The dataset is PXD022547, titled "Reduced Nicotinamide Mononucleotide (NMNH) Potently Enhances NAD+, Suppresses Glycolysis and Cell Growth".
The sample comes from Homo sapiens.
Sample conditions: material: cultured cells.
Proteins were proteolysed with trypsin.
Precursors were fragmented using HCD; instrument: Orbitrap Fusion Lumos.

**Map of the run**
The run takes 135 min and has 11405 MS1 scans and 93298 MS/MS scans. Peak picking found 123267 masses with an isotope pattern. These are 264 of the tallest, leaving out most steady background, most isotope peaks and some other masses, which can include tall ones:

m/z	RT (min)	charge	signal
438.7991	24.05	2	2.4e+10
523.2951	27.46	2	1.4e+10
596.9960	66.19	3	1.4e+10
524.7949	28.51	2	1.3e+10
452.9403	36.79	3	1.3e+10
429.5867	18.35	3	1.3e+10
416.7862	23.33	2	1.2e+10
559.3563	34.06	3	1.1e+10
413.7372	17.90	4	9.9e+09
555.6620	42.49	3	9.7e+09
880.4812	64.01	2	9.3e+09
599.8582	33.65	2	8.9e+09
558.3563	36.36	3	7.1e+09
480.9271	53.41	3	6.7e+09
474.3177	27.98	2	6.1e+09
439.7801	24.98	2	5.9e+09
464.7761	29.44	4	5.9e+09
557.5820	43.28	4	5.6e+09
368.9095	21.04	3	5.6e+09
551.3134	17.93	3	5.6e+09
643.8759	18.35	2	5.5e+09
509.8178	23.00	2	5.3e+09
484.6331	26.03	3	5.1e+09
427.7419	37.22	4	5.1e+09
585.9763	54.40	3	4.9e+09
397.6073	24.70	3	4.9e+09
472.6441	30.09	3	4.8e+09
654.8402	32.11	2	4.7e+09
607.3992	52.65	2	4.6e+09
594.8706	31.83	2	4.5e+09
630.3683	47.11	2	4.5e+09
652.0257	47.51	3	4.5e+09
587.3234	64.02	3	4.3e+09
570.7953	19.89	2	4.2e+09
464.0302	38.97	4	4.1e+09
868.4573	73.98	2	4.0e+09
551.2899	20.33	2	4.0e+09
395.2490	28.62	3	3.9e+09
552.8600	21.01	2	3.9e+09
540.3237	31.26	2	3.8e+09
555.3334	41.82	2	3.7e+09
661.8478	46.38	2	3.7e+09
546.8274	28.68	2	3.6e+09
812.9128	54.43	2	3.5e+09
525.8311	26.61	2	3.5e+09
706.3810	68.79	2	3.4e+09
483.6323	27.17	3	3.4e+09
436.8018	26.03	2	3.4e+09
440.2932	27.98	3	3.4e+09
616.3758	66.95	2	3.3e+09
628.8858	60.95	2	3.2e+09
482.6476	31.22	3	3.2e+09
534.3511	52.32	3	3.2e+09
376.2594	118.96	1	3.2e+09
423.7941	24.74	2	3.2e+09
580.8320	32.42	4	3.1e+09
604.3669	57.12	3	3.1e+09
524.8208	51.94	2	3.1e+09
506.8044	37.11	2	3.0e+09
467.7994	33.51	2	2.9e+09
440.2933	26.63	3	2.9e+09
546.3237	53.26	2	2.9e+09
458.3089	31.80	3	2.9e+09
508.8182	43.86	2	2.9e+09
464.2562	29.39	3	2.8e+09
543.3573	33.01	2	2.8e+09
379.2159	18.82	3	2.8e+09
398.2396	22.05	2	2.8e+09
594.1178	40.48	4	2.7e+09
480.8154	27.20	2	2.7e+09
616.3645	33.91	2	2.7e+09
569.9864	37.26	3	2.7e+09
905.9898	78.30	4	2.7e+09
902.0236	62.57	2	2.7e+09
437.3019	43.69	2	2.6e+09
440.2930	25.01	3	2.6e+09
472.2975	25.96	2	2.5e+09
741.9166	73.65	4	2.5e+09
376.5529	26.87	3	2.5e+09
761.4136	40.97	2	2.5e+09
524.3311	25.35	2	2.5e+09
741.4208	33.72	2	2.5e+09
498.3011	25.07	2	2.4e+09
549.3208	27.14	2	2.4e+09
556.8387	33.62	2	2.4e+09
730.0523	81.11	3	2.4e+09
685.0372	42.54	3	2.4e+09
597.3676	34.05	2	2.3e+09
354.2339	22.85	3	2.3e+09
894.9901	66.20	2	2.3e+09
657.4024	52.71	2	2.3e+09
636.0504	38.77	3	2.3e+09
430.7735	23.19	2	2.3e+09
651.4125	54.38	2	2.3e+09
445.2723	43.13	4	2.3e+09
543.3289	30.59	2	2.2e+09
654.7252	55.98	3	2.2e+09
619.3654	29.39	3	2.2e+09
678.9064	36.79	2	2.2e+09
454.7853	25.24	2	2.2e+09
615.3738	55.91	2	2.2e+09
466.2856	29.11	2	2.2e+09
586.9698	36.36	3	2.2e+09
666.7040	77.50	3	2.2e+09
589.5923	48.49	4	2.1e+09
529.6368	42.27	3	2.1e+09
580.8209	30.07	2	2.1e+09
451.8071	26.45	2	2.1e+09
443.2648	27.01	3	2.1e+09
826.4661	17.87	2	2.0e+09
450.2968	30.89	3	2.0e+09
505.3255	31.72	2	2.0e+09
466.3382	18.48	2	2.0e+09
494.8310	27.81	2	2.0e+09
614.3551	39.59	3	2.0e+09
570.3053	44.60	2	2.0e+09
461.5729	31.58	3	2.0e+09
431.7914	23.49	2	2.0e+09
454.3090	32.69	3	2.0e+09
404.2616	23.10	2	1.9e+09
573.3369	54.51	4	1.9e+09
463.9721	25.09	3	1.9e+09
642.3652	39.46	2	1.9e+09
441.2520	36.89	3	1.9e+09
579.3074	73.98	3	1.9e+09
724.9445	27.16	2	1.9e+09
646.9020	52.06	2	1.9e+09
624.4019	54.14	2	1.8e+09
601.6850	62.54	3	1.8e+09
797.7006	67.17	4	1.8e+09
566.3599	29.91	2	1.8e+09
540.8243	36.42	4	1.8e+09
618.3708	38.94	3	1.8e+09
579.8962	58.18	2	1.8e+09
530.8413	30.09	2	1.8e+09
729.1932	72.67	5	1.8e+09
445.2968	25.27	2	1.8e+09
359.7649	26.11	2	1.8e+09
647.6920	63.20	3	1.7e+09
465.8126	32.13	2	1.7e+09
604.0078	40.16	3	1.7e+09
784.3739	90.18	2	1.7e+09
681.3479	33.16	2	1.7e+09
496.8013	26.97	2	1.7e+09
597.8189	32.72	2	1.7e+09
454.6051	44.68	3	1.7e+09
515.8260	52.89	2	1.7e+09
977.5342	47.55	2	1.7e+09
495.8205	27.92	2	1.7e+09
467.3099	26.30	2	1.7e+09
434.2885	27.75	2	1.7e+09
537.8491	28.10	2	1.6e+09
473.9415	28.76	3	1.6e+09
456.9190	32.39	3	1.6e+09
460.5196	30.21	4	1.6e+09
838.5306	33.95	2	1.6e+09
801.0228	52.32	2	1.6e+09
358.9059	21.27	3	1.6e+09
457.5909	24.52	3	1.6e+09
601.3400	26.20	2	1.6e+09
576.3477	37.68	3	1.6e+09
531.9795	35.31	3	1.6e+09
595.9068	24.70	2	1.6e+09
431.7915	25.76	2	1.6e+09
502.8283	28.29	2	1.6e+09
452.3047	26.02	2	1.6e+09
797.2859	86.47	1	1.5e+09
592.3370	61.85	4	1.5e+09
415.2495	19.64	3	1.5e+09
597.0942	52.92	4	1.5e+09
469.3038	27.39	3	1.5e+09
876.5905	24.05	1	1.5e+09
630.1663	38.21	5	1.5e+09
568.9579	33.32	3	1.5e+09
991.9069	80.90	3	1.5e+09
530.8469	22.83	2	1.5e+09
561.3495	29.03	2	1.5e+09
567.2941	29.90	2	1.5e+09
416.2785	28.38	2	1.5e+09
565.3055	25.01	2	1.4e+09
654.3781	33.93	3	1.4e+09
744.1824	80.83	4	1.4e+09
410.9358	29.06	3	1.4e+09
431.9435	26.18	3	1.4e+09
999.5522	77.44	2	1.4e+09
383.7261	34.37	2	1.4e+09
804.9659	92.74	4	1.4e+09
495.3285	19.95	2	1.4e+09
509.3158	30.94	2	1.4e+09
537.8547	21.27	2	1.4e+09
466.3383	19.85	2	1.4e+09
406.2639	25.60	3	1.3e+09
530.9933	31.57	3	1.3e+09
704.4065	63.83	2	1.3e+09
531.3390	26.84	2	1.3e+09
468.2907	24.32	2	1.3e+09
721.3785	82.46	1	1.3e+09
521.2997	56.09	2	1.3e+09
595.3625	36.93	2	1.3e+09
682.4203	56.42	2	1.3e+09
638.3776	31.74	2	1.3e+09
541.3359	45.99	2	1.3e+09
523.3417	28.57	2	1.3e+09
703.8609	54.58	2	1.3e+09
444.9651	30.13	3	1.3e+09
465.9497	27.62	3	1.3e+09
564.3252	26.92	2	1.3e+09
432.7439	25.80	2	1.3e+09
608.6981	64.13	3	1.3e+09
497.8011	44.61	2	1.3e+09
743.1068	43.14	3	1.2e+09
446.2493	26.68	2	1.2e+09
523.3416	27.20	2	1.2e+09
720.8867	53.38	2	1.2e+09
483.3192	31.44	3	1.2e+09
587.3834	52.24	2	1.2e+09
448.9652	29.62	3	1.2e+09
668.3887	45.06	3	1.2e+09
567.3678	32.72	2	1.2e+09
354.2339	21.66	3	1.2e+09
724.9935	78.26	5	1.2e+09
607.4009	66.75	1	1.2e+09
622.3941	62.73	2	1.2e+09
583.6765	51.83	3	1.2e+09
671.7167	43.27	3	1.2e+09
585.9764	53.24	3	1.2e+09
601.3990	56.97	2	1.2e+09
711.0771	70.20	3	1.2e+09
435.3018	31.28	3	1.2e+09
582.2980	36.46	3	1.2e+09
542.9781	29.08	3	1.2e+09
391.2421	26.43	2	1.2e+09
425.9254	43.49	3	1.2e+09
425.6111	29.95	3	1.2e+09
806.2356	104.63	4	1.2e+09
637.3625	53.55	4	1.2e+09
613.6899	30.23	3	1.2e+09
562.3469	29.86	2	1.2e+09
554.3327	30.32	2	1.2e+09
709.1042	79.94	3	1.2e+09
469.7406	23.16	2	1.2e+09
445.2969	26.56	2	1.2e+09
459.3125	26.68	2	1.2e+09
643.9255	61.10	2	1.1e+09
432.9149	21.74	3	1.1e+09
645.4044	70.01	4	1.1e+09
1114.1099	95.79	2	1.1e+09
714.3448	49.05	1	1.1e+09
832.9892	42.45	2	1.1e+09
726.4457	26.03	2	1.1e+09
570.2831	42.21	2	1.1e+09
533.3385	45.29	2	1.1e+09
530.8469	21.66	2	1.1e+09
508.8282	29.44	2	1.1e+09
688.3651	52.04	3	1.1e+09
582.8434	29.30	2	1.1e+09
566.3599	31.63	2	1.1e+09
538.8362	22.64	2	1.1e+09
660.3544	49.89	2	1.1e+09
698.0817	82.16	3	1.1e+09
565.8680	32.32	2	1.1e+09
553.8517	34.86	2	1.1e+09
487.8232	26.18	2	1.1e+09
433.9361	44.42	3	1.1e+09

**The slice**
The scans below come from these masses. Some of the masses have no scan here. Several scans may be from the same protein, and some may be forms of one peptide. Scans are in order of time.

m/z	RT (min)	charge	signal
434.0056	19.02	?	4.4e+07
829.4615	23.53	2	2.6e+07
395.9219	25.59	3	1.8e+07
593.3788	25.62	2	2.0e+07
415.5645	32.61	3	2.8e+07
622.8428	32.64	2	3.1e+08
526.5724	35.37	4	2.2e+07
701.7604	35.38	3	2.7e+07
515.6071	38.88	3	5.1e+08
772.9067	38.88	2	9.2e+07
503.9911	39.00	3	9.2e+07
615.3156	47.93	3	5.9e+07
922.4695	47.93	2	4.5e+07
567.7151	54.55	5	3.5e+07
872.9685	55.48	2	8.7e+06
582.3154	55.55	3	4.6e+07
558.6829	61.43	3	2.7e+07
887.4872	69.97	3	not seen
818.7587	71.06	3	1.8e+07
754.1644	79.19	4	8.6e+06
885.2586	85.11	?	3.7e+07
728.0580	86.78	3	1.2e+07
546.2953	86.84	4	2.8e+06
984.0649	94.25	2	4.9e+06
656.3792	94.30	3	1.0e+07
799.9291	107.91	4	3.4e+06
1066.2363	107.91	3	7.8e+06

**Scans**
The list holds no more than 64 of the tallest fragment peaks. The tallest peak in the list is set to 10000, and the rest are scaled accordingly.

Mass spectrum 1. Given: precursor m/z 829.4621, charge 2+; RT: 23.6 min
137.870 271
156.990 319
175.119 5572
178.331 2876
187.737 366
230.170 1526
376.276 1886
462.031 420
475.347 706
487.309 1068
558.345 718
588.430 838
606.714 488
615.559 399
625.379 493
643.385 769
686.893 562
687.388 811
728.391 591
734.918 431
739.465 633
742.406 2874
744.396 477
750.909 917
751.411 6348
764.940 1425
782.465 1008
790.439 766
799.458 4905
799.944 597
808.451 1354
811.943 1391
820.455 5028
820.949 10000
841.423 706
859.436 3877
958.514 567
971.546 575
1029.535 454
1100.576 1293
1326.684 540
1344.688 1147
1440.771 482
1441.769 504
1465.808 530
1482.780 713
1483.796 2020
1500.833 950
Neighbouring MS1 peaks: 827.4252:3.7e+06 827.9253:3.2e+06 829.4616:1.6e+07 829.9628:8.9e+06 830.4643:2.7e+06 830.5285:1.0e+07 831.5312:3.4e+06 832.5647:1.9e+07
Labelled peaks:
175.119  y1 +R
971.546  y9
764.940  y12++ +K(tmt)AE
487.309  b2 +EK(tmt)
558.345  b3 +A
687.388  b4 +E
744.396  b5 +G
859.436  b6 +D
958.514  b7 +V
1029.535  b8 +A
1100.576  b9 +A
1483.796  b12 +LNR
742.406  b12++
782.465  y7-NH3
841.423  b6-H2O
1465.808  b12-H2O
820.455  precursor-H2O++
820.949  precursor-NH3++
230.170  whole tag
Best candidate: EK(tmt)AEGDVAALNRR (high, 99%)

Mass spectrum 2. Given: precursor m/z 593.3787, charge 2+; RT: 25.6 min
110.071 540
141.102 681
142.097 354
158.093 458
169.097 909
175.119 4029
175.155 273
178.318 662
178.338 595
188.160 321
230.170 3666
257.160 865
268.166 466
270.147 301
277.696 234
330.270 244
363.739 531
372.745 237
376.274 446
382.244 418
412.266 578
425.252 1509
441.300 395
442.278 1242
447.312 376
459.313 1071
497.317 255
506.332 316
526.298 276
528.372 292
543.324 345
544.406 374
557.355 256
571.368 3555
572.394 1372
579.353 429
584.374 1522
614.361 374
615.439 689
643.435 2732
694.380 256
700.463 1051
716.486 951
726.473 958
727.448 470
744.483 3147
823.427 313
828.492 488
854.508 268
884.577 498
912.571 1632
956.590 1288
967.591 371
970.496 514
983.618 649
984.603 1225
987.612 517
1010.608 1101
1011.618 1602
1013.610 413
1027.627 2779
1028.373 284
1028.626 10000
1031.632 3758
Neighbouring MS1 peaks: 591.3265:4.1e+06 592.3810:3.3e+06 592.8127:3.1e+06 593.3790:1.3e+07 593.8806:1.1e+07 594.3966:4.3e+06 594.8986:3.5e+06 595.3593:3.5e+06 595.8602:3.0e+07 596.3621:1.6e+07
Labelled peaks:
175.119  y1 +R
442.278  y4 +PAV
543.324  y5 +T
614.361  y6 +A
727.448  y7 +L
828.492  y8 +T
459.313  b2 +(tmt)-KT
572.394  b3 +L
643.435  b4 +A
744.483  b5 +T
372.745  b5++
912.571  b7 +PA
158.093  y1-NH3
257.160  y2-NH3
425.252  y4-NH3
526.298  y5-NH3
441.300  b2-H2O
726.473  b5-H2O
363.739  b5-H2O++
412.266  b6-H2O++
497.317  b8-H2O++
330.270  a1
544.406  a3
615.439  a4
716.486  a5
884.577  a7
584.374  precursor-H2O++
268.166  internal PAV
270.147  internal ATP
230.170  whole tag
Best candidate: (tmt)-KTLATPAVR (low, 60%); alternatively K(tmt)TLATPAVR (very low, 35%)

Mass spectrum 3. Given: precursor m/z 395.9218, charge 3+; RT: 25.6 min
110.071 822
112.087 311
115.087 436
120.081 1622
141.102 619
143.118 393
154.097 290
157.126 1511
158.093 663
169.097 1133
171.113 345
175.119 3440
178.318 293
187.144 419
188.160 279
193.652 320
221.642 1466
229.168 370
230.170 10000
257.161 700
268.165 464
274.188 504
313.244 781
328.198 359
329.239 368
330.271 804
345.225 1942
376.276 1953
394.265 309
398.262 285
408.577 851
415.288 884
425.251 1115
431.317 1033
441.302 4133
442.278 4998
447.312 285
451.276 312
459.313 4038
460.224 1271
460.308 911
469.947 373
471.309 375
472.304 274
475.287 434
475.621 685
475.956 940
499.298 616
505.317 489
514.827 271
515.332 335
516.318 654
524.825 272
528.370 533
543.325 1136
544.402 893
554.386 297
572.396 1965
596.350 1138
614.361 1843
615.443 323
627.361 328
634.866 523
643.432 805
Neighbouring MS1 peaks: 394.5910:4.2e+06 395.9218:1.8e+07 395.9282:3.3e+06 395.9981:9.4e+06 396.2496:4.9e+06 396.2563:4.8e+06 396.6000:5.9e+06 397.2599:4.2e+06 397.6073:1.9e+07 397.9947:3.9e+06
Labelled peaks:
175.119  y1 +R
274.188  y2 +V
345.225  y3 +A
442.278  y4 +P
221.642  y4++
543.325  y5 +T
614.361  y6 +A
459.313  b2 +K(tmt)T
572.396  b3 +L
643.432  b4 +A
158.093  y1-NH3
257.161  y2-NH3
328.198  y3-NH3
425.251  y4-NH3
596.350  y6-H2O
441.302  b2-H2O
554.386  b3-H2O
330.271  a1
431.317  a2
544.402  a3
615.443  a4
141.102  internal PA-CO
143.118  internal AV-CO
169.097  internal PA
171.113  internal AV
268.165  internal PAV
112.087  imm R-NH3
230.170  whole tag
Best candidate: K(tmt)TLATPAVR (high, 98%)

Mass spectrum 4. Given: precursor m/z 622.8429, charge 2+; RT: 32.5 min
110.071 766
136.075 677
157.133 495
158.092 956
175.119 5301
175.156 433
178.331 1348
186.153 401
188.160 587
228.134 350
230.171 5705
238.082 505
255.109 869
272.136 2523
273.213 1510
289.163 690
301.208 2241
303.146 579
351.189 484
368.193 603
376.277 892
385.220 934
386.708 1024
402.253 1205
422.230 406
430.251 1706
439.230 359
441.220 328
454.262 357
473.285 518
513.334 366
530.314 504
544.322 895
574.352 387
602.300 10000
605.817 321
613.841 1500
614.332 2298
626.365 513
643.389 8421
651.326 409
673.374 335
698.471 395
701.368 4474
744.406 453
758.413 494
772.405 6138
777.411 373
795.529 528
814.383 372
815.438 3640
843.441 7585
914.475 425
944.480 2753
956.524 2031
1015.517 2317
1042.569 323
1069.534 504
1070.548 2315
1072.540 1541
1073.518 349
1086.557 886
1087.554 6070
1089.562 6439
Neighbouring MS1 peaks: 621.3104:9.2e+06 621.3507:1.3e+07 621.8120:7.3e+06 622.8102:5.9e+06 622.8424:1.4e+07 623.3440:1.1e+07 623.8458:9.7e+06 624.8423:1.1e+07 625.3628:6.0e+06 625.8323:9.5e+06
Labelled peaks:
175.119  y1 +R
289.163  y2 +N
473.285  y4 +AL
544.322  y5 +A
643.389  y6 +V
758.413  y7 +D
815.438  y8 +G
944.480  y9 +E
301.208  b1 +(tmt)-A
430.251  b2 +E
602.300  b4 +GD
701.368  b5 +V
772.405  b6 +A
843.441  b7 +A
956.524  b8 +L
158.092  y1-NH3
272.136  y2-NH3
385.220  y3-NH3
626.365  y6-NH3
273.213  a1
673.374  a5
744.406  a6
613.841  precursor-H2O++
614.332  precursor-NH3++
228.134  internal LN
230.171  whole tag
Best candidate: (tmt)-AEGDVAALNR (high, 99%)

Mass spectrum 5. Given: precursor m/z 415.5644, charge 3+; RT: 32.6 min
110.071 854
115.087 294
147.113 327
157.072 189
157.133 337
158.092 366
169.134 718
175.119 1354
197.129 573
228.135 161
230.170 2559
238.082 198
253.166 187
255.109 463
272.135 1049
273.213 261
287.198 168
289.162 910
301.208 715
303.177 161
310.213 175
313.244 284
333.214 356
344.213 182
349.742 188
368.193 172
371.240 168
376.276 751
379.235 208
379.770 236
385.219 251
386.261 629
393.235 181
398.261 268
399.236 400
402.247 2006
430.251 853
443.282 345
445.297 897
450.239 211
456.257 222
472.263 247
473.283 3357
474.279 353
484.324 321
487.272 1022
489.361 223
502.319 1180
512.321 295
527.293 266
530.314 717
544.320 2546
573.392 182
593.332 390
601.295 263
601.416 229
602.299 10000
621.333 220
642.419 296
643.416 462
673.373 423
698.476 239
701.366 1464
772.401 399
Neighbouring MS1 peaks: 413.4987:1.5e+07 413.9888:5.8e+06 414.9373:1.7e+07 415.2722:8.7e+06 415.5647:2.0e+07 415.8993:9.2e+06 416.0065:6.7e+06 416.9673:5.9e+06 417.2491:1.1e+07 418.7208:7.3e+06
Same neutral mass as scan 4, in a different charge state and at about the same time. The peaks in common include scan 4's b2, b4, b5, b6, y1, y2, y4 and y5.
Labelled peaks:
175.119  y1 +R
289.162  y2 +N
402.247  y3 +L
473.283  y4 +A
544.320  y5 +A
301.208  b1 +(tmt)-A
430.251  b2 +E
487.272  b3 +G
602.299  b4 +D
701.366  b5 +V
772.401  b6 +A
158.092  y1-NH3
272.135  y2-NH3
385.219  y3-NH3
456.257  y4-NH3
527.293  y5-NH3
273.213  a1
673.373  a5
228.135  internal LN
230.170  whole tag
Best candidate: (tmt)-AEGDVAALNR (high, 99%)

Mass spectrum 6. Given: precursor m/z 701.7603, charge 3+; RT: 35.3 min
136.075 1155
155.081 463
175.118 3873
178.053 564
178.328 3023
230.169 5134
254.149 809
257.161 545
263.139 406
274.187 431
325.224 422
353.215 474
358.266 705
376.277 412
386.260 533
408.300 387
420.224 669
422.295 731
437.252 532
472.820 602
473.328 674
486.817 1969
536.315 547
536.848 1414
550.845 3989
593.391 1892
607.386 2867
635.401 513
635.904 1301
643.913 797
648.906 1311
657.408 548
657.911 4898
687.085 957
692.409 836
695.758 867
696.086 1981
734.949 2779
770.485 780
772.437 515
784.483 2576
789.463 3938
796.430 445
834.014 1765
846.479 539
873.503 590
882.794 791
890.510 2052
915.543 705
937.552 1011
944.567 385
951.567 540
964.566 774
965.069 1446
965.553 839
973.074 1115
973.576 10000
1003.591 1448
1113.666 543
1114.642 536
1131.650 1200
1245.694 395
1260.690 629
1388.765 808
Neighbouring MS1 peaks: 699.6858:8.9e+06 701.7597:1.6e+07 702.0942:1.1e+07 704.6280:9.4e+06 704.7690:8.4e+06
Labelled peaks:
175.118  y1 +R
274.187  y2 +V
437.252  y3 +Y
536.315  y4 +V
692.409  y6 +GV
789.463  y7 +P
890.510  y8 +T
1003.591  y9 +L
1131.650  y10 +Q
1260.690  y11 +E
1388.765  y12 +Q
873.503  y13++ +K(tmt)
358.266  b1 +(tmt)-K
422.295  b3++ +K(tmt)Q
486.817  b4++ +E
550.845  b5++ +Q
607.386  b6++ +L
657.911  b7++ +T
734.949  b9++ +PG
784.483  b10++ +V
834.014  b11++ +V
915.543  b12++ +Y
257.161  y2-NH3
420.224  y3-NH3
772.437  y7-NH3
648.906  b7-H2O++
695.758  precursor-H2O+++
696.086  precursor-NH3+++
155.081  internal PG
254.149  internal PGV
263.139  internal VY
136.075  imm Y
230.169  whole tag
Best candidate: (tmt)-KK(tmt)QEQLTPGVVYVR (high, 99%)

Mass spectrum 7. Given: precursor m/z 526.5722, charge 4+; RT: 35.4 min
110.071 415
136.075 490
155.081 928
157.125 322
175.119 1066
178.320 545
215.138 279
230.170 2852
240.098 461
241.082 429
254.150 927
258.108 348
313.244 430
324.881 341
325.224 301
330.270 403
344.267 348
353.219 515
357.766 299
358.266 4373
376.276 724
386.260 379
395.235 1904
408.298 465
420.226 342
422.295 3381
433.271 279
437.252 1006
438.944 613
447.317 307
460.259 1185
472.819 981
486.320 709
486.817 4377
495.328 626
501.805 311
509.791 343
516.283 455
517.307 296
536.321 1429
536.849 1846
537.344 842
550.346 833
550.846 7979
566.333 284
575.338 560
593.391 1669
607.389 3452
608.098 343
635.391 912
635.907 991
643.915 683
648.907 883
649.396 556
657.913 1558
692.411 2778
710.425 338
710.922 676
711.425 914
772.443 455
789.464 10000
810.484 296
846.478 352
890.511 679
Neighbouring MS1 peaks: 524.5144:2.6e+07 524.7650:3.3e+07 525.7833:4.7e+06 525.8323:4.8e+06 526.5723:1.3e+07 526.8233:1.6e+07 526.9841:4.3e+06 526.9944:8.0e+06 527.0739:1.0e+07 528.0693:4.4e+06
The same neutral mass as scan 6, at another charge and at about the same time. Recurring here: scan 6's b6++, b7++, y1, y3, y4, y6, y7 and y8.
Labelled peaks:
175.119  y1 +R
437.252  y3 +YV
536.321  y4 +V
635.391  y5 +V
692.411  y6 +G
789.464  y7 +P
395.235  y7++
890.511  y8 +T
566.333  y10++ +QL
358.266  b1 +(tmt)-K
422.295  b3++ +K(tmt)Q
486.817  b4++ +E
324.881  b4+++
550.846  b5++ +Q
607.389  b6++ +L
657.913  b7++ +T
438.944  b7+++
420.226  y3-NH3
772.443  y7-NH3
648.907  b7-H2O++
649.396  b7-NH3++
330.270  a1
155.081  internal PG
215.138  internal LT
240.098  internal QE-H2O
254.150  internal PGV
258.108  internal QE
353.219  internal PGVV
516.283  internal PGVVY
136.075  imm Y
230.170  whole tag
Best candidate: (tmt)-KK(tmt)QEQLTPGVVYVR (medium, 70%); alternatively K(tmt)K(tmt)QEQLTPGVVYVR (very low, 30%)

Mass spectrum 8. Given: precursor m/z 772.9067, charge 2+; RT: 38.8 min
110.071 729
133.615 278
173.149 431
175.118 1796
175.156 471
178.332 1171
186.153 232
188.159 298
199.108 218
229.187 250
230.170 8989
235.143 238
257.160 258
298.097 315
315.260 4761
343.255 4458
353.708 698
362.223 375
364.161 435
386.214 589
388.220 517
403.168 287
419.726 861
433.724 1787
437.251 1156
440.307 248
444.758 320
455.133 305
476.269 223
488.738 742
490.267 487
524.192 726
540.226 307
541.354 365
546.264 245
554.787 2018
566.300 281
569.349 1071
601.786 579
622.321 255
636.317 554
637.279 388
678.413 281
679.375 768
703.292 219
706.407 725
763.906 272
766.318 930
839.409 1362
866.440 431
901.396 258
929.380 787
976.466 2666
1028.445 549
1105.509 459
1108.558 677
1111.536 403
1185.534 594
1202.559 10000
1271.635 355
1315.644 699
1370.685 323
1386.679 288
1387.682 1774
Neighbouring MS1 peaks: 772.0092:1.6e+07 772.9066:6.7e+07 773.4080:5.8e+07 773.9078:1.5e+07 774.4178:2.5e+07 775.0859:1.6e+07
Labelled peaks:
175.118  y1 +R
437.251  y3 +YV
566.300  y4 +E
679.375  y5 +I
839.409  y6 +C(cam)
976.466  y7 +H
488.738  y7++
1105.509  y8 +E
1202.559  y9 +P
601.786  y9++
343.255  b1 +(tmt)-L
440.307  b2 +P
569.349  b3 +E
706.407  b4 +H
866.440  b5 +C(cam)
433.724  b5++
490.267  b6++ +I
1108.558  b7 +E
554.787  b7++
1271.635  b8 +Y
636.317  b8++
1370.685  b9 +V
257.160  y2-NH3
1185.534  y9-NH3
315.260  a1
541.354  a3
678.413  a4
763.906  precursor-H2O++
298.097  internal HC(cam)
364.161  internal PEH
403.168  internal C(cam)IE
524.192  internal PEHC(cam)
540.226  internal EHC(cam)I
637.279  internal PEHC(cam)I
766.318  internal PEHC(cam)IE
110.071  imm H
230.170  whole tag
Best candidate: (tmt)-LPEHC(cam)IEYVR (high, 99%)

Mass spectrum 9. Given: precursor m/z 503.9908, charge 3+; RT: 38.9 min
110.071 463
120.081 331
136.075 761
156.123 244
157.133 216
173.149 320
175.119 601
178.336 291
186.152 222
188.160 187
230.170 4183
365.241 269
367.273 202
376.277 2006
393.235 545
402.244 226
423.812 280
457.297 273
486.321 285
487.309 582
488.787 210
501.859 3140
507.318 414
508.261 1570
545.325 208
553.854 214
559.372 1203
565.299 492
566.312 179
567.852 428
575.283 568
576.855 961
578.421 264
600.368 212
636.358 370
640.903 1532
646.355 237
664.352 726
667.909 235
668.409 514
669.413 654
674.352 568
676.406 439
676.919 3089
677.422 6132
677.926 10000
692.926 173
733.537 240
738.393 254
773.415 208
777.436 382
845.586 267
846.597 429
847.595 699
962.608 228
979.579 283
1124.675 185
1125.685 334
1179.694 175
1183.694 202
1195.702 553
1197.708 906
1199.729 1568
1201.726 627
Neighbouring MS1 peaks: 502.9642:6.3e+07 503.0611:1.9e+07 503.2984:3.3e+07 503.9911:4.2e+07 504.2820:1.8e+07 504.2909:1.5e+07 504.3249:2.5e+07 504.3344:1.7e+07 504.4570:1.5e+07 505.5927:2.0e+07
Labelled peaks:
376.277  y1 +K(tmt)
733.537  y2 +K(tmt)
367.273  y2++
423.812  y3++ +I
501.859  y5++ +GV
559.372  y6++ +D
393.235  b1 +(tmt)-Y
508.261  b2 +D
664.352  b4 +GV
777.436  b5 +I
567.852  b6++ +K(tmt)
365.241  a1
636.358  a4
136.075  imm Y
230.170  whole tag
Best candidate: (tmt)-YDGVIK(tmt)K(tmt) (high, 98%)

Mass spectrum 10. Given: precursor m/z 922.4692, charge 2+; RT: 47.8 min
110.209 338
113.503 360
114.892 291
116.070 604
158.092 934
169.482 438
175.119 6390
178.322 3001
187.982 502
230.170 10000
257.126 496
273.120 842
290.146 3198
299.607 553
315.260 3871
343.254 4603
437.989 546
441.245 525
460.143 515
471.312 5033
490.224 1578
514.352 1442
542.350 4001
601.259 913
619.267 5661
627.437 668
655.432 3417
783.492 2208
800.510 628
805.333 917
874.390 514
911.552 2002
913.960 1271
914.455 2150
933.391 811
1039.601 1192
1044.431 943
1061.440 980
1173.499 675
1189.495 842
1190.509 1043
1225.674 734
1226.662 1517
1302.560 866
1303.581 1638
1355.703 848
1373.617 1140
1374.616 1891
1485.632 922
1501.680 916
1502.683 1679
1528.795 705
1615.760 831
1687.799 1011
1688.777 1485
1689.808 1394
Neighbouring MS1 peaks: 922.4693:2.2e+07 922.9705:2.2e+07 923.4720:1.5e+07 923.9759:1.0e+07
Labelled peaks:
175.119  y1 +R
290.146  y2 +D
490.224  y4 +AE
619.267  y5 +E
805.333  y7 +AD
933.391  y8 +Q
1061.440  y9 +Q
1189.495  y10 +Q
1373.617  y12 +AL
1501.680  y13 +Q
343.254  b1 +(tmt)-I
471.312  b2 +Q
542.350  b3 +A
655.432  b4 +L
783.492  b5 +Q
911.552  b6 +Q
1039.601  b7 +Q
1225.674  b9 +AD
158.092  y1-NH3
273.120  y2-NH3
601.259  y5-H2O
1044.431  y9-NH3
315.260  a1
514.352  a3
627.437  a4
913.960  precursor-NH3++
257.126  internal QQ
441.245  internal QALQ
230.170  whole tag
914.455  precursor-NH3++ isotope
1190.509  y10 isotope
1374.616  y12 isotope
Best candidate: (tmt)-IQALQQQADEAEDR (high, 99%)

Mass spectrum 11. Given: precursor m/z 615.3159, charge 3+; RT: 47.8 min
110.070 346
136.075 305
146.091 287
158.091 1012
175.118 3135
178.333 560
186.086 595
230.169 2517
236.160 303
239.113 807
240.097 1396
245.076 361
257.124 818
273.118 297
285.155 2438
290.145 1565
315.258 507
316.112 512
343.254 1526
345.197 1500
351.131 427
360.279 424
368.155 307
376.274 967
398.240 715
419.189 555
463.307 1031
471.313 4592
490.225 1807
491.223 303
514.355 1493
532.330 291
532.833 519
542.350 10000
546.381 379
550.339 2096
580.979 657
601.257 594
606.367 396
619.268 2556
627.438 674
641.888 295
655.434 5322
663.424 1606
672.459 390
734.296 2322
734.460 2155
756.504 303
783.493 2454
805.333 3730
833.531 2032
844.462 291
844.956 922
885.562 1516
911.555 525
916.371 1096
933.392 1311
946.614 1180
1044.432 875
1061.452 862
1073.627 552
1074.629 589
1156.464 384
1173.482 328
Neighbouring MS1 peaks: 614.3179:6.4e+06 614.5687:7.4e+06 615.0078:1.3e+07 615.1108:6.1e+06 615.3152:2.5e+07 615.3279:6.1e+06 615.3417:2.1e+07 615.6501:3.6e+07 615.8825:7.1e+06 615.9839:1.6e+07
The same neutral mass as scan 10, in a different charge state and at about the same time. Shared peaks include that scan's b6, y1, y2, y4, y5, y7, y8 and y9.
Labelled peaks:
175.118  y1 +R
290.145  y2 +D
419.189  y3 +E
490.225  y4 +A
619.268  y5 +E
734.296  y6 +D
805.333  y7 +A
933.392  y8 +Q
1061.452  y9 +Q
343.254  b1 +(tmt)-I
471.313  b2 +Q
542.350  b3 +A
655.434  b4 +L
783.493  b5 +Q
911.555  b6 +Q
158.091  y1-NH3
273.118  y2-NH3
601.257  y5-H2O
916.371  y8-NH3
1044.432  y9-NH3
315.258  a1
514.355  a3
627.438  a4
245.076  internal DE
257.124  internal QQ
316.112  internal ADE
230.169  whole tag
Best candidate: (tmt)-IQALQQQADEAEDR (high, 99%)

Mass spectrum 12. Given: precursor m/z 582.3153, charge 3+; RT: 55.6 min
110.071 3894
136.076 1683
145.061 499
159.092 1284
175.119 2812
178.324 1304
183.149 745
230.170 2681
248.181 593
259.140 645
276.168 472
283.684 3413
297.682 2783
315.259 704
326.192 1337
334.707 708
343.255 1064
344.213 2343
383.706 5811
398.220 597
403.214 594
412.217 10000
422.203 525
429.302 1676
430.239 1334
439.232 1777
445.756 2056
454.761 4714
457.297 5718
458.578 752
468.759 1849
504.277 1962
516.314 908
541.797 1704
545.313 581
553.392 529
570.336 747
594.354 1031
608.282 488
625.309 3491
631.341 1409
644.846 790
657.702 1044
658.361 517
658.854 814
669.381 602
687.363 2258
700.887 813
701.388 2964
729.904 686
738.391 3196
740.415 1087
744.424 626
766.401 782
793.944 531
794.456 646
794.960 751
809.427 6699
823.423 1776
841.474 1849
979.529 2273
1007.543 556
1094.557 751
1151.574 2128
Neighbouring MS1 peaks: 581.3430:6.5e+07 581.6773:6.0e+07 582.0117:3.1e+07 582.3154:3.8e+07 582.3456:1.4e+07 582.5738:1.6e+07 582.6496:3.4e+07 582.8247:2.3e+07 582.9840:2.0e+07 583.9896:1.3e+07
Labelled peaks:
175.119  y1 +R
276.168  y2 +T
439.232  y3 +Y
625.309  y4 +W
738.391  y5 +L
809.427  y6 +A
979.529  y8 +GI
1094.557  y9 +D
1151.574  y10 +G
344.213  b1 +(tmt)-N
457.297  b2 +L
594.354  b3 +H
297.682  b3++
326.192  b4++ +G
766.401  b5 +D
383.706  b5++
823.423  b6 +G
412.217  b6++
468.759  b7++ +I
1007.543  b8 +A
504.277  b8++
259.140  y2-NH3
422.203  y3-NH3
608.282  y4-NH3
403.214  b6-H2O++
644.846  b10-H2O++
429.302  a2
110.071  imm H
136.076  imm Y
159.092  imm W
230.170  whole tag
Best candidate: (tmt)-NLHGDGIALWYTR (high, 99%)

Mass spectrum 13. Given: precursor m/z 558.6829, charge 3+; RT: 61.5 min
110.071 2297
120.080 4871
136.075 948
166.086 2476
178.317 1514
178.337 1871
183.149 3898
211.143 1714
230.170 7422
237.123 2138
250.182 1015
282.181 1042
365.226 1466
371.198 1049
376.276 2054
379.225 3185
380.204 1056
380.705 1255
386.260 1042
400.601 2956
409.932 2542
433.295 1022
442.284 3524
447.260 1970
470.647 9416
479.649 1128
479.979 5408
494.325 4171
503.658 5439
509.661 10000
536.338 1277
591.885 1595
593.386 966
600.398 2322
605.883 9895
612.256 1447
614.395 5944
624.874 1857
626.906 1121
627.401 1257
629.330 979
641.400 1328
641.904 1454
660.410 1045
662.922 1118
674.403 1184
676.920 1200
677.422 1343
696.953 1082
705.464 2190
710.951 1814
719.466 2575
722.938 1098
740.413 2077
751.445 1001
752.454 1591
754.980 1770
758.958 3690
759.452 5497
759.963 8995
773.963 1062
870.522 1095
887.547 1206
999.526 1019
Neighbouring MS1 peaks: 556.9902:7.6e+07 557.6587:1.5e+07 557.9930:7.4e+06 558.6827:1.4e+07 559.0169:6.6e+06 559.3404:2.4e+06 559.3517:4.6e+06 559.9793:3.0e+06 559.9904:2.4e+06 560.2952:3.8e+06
Labelled peaks:
166.086  y1 +F
237.123  y2 +A
447.260  y4 +PI
250.182  b2++ +(tmt)-LR
379.225  b4++ +EE
870.522  b5 +L
614.395  b6++ +K(tmt)
662.922  b7++ +P
719.466  b8++ +I
754.980  b9++ +A
740.413  b4-NH3
605.883  b6-NH3++
710.951  b8-NH3++
600.398  a3
282.181  internal PIA
120.080  imm F
230.170  whole tag
Best candidate: (tmt)-LREELK(tmt)PIAF (high, 99%)

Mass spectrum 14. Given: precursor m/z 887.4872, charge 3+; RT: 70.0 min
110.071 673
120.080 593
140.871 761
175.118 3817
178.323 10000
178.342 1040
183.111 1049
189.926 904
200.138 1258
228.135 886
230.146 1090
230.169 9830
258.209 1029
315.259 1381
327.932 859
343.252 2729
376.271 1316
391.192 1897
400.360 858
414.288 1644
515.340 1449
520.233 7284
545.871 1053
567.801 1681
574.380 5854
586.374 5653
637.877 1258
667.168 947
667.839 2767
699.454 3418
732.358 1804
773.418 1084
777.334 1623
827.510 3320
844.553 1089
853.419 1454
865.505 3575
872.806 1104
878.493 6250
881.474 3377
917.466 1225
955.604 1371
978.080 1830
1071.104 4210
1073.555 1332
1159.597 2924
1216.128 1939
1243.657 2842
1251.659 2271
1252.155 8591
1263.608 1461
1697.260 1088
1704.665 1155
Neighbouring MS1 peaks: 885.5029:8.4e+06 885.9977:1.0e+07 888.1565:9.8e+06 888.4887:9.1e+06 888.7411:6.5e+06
Labelled peaks:
175.118  y1 +R
391.192  y3 +SE
520.233  y4 +E
777.334  y7 +AAD
567.801  y8++ +K(tmt)
667.839  y10++ +AE
732.358  y11++ +E
853.419  y13++ +LE
955.604  b7
978.080  b14++
1071.104  b16++ +AD
1243.657  b19++ +ESE
881.474  precursor-H2O+++
230.169  whole tag
Best candidate: LATALQK(tmt)LEEAEK(tmt)AADESER (fairly high, 90%)

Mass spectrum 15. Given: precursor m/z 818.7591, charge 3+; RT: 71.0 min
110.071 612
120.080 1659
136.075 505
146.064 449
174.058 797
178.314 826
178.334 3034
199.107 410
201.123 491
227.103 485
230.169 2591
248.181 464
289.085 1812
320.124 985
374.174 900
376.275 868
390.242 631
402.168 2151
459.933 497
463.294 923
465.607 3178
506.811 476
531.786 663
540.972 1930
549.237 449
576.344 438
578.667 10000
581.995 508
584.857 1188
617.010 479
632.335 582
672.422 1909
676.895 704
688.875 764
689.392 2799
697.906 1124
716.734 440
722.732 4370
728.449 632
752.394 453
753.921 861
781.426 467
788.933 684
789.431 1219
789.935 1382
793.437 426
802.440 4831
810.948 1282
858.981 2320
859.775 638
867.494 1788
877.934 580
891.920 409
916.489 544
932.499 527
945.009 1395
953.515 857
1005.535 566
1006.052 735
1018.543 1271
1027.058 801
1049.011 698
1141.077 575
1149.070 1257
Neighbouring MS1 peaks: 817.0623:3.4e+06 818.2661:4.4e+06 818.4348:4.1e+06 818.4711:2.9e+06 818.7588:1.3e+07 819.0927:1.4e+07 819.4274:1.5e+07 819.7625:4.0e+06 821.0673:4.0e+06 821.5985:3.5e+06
Labelled peaks:
376.275  y1 +K(tmt)
672.422  y5
463.294  y7++ +PR
506.811  y8++ +S
584.857  y9++ +R
697.906  y11++ +PE
810.948  y13++ +PE
867.494  y14++ +L
953.515  y16++ +GD
1027.058  y17++ +F
722.732  y18+++ +L
174.058  b1 +(ac)-M
289.085  b2 +D
402.168  b3 +L
549.237  b4 +F
891.920  b15++
576.344  y9-NH3++
689.392  y11-NH3++
802.440  y13-NH3++
858.981  y14-NH3++
916.489  y15-NH3++
945.009  y16-NH3++
1018.543  y17-NH3++
146.064  a1
374.174  a3
199.107  internal PE-CO
227.103  internal PE
320.124  internal FGD
120.080  imm F
230.169  whole tag
Best candidate: (ac)-MDLFGDLPEPERSPRPAAGK(tmt) (high, 99%)

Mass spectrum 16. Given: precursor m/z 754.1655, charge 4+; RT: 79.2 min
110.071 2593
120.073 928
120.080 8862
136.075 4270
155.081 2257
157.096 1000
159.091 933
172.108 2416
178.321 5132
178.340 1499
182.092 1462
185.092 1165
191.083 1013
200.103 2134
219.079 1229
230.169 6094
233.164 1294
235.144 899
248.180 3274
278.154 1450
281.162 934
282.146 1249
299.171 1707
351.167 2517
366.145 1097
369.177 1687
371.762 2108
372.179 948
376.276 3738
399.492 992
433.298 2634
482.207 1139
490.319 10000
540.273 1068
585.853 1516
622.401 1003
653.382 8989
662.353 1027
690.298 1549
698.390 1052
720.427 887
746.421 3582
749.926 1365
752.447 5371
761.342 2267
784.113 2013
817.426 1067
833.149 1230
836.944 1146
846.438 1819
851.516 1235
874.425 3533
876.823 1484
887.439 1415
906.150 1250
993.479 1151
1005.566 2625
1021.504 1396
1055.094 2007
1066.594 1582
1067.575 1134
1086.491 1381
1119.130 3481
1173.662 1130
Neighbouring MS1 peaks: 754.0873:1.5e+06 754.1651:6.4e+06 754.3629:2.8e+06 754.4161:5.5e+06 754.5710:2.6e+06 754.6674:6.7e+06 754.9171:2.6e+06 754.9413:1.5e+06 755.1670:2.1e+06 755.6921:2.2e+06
Labelled peaks: no ion series assigned
Best candidate: unknown

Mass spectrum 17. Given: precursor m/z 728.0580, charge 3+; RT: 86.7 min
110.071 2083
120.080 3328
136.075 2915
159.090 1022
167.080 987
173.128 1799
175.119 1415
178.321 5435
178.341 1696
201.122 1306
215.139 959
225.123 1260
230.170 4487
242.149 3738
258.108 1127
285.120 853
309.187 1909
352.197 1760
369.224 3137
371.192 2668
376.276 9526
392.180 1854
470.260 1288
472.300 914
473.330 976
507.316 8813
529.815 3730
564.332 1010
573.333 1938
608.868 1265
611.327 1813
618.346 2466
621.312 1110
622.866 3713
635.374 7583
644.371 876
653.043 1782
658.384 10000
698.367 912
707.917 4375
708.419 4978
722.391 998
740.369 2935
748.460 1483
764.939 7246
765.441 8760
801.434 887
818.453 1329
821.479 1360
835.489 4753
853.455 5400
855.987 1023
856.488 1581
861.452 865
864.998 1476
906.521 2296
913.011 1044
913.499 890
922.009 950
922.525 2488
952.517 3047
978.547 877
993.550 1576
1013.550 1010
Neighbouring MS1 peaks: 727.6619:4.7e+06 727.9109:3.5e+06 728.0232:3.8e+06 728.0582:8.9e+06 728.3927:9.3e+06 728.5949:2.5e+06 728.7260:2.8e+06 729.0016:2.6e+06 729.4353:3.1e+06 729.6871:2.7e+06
Labelled peaks:
376.276  y1 +K(tmt)
507.316  y2 +M
635.374  y3 +Q
748.460  y4 +L
835.489  y5 +S
906.521  y6 +A
993.550  y7 +S
242.149  b2 +LQ
371.192  b3 +E
470.260  b4 +V
698.367  b6 +LD
618.346  y3-NH3
225.123  b2-NH3
392.180  internal LDY
136.075  imm Y
230.170  whole tag
Best candidate: LQEVLDYLTNSASLQMK(tmt) (high, 99%)

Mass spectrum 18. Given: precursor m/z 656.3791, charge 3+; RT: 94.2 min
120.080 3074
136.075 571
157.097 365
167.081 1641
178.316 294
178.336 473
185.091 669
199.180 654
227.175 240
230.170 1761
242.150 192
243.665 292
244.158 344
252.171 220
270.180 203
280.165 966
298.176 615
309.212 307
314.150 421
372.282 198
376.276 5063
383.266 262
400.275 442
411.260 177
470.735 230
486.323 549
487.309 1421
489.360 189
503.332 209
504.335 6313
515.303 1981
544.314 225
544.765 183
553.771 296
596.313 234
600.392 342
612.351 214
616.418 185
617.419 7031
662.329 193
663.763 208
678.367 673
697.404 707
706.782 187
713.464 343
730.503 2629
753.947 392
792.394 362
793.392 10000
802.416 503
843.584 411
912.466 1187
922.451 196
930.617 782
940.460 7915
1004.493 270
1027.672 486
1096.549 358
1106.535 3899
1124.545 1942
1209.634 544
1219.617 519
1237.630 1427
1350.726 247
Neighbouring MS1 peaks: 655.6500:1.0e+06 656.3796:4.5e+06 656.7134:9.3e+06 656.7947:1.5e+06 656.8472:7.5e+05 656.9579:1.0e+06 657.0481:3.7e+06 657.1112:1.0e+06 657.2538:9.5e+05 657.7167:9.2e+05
Labelled peaks:
376.276  y1 +K(tmt)
504.335  y2 +Q
617.419  y3 +L
309.212  y3++
730.503  y4 +I
843.584  y5 +L
930.617  y6 +S
1027.672  y7 +P
400.275  b2 +(tmt)-GI
515.303  b3 +D
678.367  b4 +Y
793.392  b5 +D
940.460  b6 +F
1124.545  b8 +PS
1237.630  b9 +L
1350.726  b10 +I
486.323  y2-H2O
244.158  y2-NH3++
600.392  y3-NH3
922.451  b6-H2O
1106.535  b8-H2O
1219.617  b9-H2O
372.282  a2
487.309  a3
912.466  a6
1096.549  a8
1209.634  a9
157.097  internal PS-CO
167.081  internal PS-H2O
185.091  internal PS
199.180  internal LI-CO
227.175  internal LI
242.150  internal LQ
280.165  internal PSL-H2O
298.176  internal PSL
411.260  internal PSLI
120.080  imm F
136.075  imm Y
230.170  whole tag
Best candidate: (tmt)-GIDYDFPSLILQK(tmt) (high, 99%)

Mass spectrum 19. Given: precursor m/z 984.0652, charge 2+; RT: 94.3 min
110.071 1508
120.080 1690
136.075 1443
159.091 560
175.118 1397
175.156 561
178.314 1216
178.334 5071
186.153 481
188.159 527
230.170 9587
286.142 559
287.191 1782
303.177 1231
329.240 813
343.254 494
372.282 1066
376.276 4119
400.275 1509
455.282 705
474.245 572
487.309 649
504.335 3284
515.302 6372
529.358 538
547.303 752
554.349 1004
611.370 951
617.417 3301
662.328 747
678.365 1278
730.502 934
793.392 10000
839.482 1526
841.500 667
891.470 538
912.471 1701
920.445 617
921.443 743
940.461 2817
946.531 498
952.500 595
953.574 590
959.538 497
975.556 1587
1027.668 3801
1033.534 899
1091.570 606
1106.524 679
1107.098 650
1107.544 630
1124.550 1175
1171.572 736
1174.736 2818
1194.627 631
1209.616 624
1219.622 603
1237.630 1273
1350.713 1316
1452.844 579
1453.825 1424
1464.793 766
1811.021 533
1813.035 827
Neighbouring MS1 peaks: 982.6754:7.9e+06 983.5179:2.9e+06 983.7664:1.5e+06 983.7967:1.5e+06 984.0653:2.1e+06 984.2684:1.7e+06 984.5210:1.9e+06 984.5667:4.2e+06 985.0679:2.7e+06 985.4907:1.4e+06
Same neutral mass as scan 18, in a different charge state and at about the same time. The peaks in common include that scan's b8, b9, b10, y1, y2, y3, y4 and y7.
Labelled peaks:
376.276  y1 +K(tmt)
504.335  y2 +Q
617.417  y3 +L
730.502  y4 +I
1027.668  y7 +PSL
1174.736  y8 +F
287.191  b1 +(tmt)-G
400.275  b2 +I
515.302  b3 +D
678.365  b4 +Y
793.392  b5 +D
940.461  b6 +F
1124.550  b8 +PS
1237.630  b9 +L
1350.713  b10 +I
1219.622  b9-H2O
372.282  a2
487.309  a3
912.471  a6
975.556  precursor-NH3++
120.080  imm F
136.075  imm Y
230.170  whole tag
Best candidate: (tmt)-GIDYDFPSLILQK(tmt) (high, 99%)

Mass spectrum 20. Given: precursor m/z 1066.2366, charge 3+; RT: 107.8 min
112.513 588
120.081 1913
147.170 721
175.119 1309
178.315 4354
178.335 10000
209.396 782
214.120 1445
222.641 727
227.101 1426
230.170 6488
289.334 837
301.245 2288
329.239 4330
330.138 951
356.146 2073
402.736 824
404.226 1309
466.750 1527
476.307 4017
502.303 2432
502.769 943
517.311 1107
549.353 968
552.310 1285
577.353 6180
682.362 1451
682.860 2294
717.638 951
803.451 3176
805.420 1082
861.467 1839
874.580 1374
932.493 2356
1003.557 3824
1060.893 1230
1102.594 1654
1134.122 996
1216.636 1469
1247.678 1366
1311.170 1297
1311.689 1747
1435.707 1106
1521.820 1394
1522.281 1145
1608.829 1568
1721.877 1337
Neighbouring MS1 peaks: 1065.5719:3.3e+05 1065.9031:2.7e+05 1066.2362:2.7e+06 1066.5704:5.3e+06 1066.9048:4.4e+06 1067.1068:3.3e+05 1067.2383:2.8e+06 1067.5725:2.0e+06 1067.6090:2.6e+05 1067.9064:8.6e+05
Labelled peaks:
175.119  y1 +R
404.226  y3 +QT
517.311  y4 +I
874.580  y5 +K(tmt)
502.303  y6++ +E
1247.678  y8 +ED
329.239  b1 +(tmt)-V
476.307  b2 +F
577.353  b3 +T
803.451  b5 +PE
932.493  b6 +E
1102.594  b8 +AV
1216.636  b9 +N
301.245  a1
549.353  a3
356.146  internal PEE
120.081  imm F
230.170  whole tag
Best candidate: (tmt)-VFTPEEAVNFILSC(cam)LEDEK(tmt)IQTR (high, 99%)

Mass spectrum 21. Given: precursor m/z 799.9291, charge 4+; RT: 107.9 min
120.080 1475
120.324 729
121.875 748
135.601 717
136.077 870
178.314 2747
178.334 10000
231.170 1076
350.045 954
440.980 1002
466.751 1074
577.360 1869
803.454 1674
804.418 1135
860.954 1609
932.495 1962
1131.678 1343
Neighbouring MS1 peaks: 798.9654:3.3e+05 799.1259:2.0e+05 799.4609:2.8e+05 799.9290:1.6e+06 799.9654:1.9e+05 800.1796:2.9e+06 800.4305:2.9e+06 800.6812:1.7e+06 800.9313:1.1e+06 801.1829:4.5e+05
The same neutral mass as scan 20, at another charge and at about the same time. Recurring here: scan 20's b3, b5 and b6.
Labelled peaks:
804.418  y11++
860.954  y12++ +L
577.360  b3 +(tmt)-VFT
803.454  b5 +PE
932.495  b6 +E
120.080  imm F
Best candidate: (tmt)-VFTPEEAVNFILSC(cam)LEDEK(tmt)IQTR (low, 60%)

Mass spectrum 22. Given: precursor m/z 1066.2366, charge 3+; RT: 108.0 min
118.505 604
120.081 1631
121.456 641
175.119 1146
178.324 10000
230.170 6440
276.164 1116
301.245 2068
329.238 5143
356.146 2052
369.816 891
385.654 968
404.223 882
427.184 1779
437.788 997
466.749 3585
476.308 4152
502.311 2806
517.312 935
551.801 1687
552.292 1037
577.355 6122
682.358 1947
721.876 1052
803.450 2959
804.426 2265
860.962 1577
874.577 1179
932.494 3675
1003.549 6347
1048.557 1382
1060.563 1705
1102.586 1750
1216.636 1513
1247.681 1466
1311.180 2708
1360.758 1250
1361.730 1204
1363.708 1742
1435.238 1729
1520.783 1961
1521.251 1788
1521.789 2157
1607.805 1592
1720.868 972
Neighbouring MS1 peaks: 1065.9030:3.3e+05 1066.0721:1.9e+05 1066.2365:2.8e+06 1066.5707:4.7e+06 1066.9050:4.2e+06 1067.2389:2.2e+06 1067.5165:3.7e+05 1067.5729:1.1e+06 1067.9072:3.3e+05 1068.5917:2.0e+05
Same precursor as scan 20 and at about the same time. The peaks in common include that scan's b8, b9, y1, y3, y4, y5, y6++ and y8.
Labelled peaks:
175.119  y1 +R
276.164  y2 +T
404.223  y3 +Q
517.312  y4 +I
874.577  y5 +K(tmt)
437.788  y5++
502.311  y6++ +E
1247.681  y8 +ED
1360.758  y9 +L
1520.783  y10 +C(cam)
1607.805  y11 +S
804.426  y11++
860.962  y12++ +L
329.238  b1 +(tmt)-V
476.308  b2 +F
577.355  b3 +T
803.450  b5 +PE
932.494  b6 +E
1003.549  b7 +A
1102.586  b8 +V
1216.636  b9 +N
1363.708  b10 +F
301.245  a1
1060.563  precursor-NH3+++
356.146  internal PEE
427.184  internal PEEA
120.081  imm F
230.170  whole tag
1521.789  y10 isotope
Best candidate: (tmt)-VFTPEEAVNFILSC(cam)LEDEK(tmt)IQTR (high, 99%)

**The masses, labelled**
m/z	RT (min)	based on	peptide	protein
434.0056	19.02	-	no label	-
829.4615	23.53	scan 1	EK(tmt)AEGDVAALNRR	TPM4
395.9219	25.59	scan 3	K(tmt)TLATPAVR	DBT
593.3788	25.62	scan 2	(tmt)-KTLATPAVR (site uncertain)	DBT
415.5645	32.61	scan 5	(tmt)-AEGDVAALNR	TPM4
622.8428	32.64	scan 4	(tmt)-AEGDVAALNR	TPM4
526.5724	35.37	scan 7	(tmt)-KK(tmt)QEQLTPGVVYVR (site uncertain)	NIFK
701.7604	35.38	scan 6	(tmt)-KK(tmt)QEQLTPGVVYVR	NIFK
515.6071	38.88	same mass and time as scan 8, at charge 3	(tmt)-LPEHC(cam)IEYVR	UBA3
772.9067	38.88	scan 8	(tmt)-LPEHC(cam)IEYVR	UBA3
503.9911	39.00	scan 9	(tmt)-YDGVIK(tmt)K(tmt)	DBT
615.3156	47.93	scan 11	(tmt)-IQALQQQADEAEDR	TPM4
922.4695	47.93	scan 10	(tmt)-IQALQQQADEAEDR	TPM4
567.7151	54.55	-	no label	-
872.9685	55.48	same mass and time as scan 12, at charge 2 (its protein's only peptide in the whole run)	(tmt)-NLHGDGIALWYTR	LMAN2 (rests on one peptide)
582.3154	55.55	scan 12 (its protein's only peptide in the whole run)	(tmt)-NLHGDGIALWYTR	LMAN2 (rests on one peptide)
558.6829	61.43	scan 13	(tmt)-LREELK(tmt)PIAF	DBT
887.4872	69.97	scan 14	LATALQK(tmt)LEEAEK(tmt)AADESER	TPM4 (or a close relative)
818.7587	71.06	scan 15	(ac)-MDLFGDLPEPERSPRPAAGK(tmt)	ILKAP
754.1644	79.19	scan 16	no label	-
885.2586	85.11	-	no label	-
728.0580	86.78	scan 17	LQEVLDYLTNSASLQMK(tmt)	UBA3
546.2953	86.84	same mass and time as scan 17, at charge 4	LQEVLDYLTNSASLQMK(tmt)	UBA3
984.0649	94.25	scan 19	(tmt)-GIDYDFPSLILQK(tmt)	NIFK
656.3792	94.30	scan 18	(tmt)-GIDYDFPSLILQK(tmt)	NIFK
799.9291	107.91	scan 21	(tmt)-VFTPEEAVNFILSC(cam)LEDEK(tmt)IQTR (uncertain)	ILKAP, if the peptide is right
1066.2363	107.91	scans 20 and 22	(tmt)-VFTPEEAVNFILSC(cam)LEDEK(tmt)IQTR	ILKAP

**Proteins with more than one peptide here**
- Scans 1, 4, 5, 10, 11 and 14: 4 peptides of Tropomyosin alpha-4 chain (TPM4, P67936). These scans cover residues 14-27, 43-55 and 70-89 of its 248 residues. 1 of the peptides could also come from a close relative.
- Scans 2, 3, 9 and 13: 3 peptides of Lipoamide acyltransferase component of branched-chain alpha-keto acid dehydrogenase complex, mitochondrial (DBT, P11182). These scans cover residues 114-120, 170-178 and 290-299 of its 482 residues.
- Scans 6, 7, 18 and 19: 2 peptides of MKI67 FHA domain-interacting nucleolar phosphoprotein (NIFK, Q9BYG3). These scans cover residues 37-50 and 180-192 of its 293 residues.
- Scans 8 and 17: 2 peptides of NEDD8-activating enzyme E1 catalytic subunit (UBA3, Q8TBC4). These scans cover residues 245-254 and 382-398 of its 463 residues.
- Scans 15, 20 and 22: 2 peptides of Integrin-linked kinase-associated serine/threonine phosphatase 2C (ILKAP, Q9H0C8). These scans cover residues 1-20 and 331-353 of its 392 residues. Scan 21 may belong here too.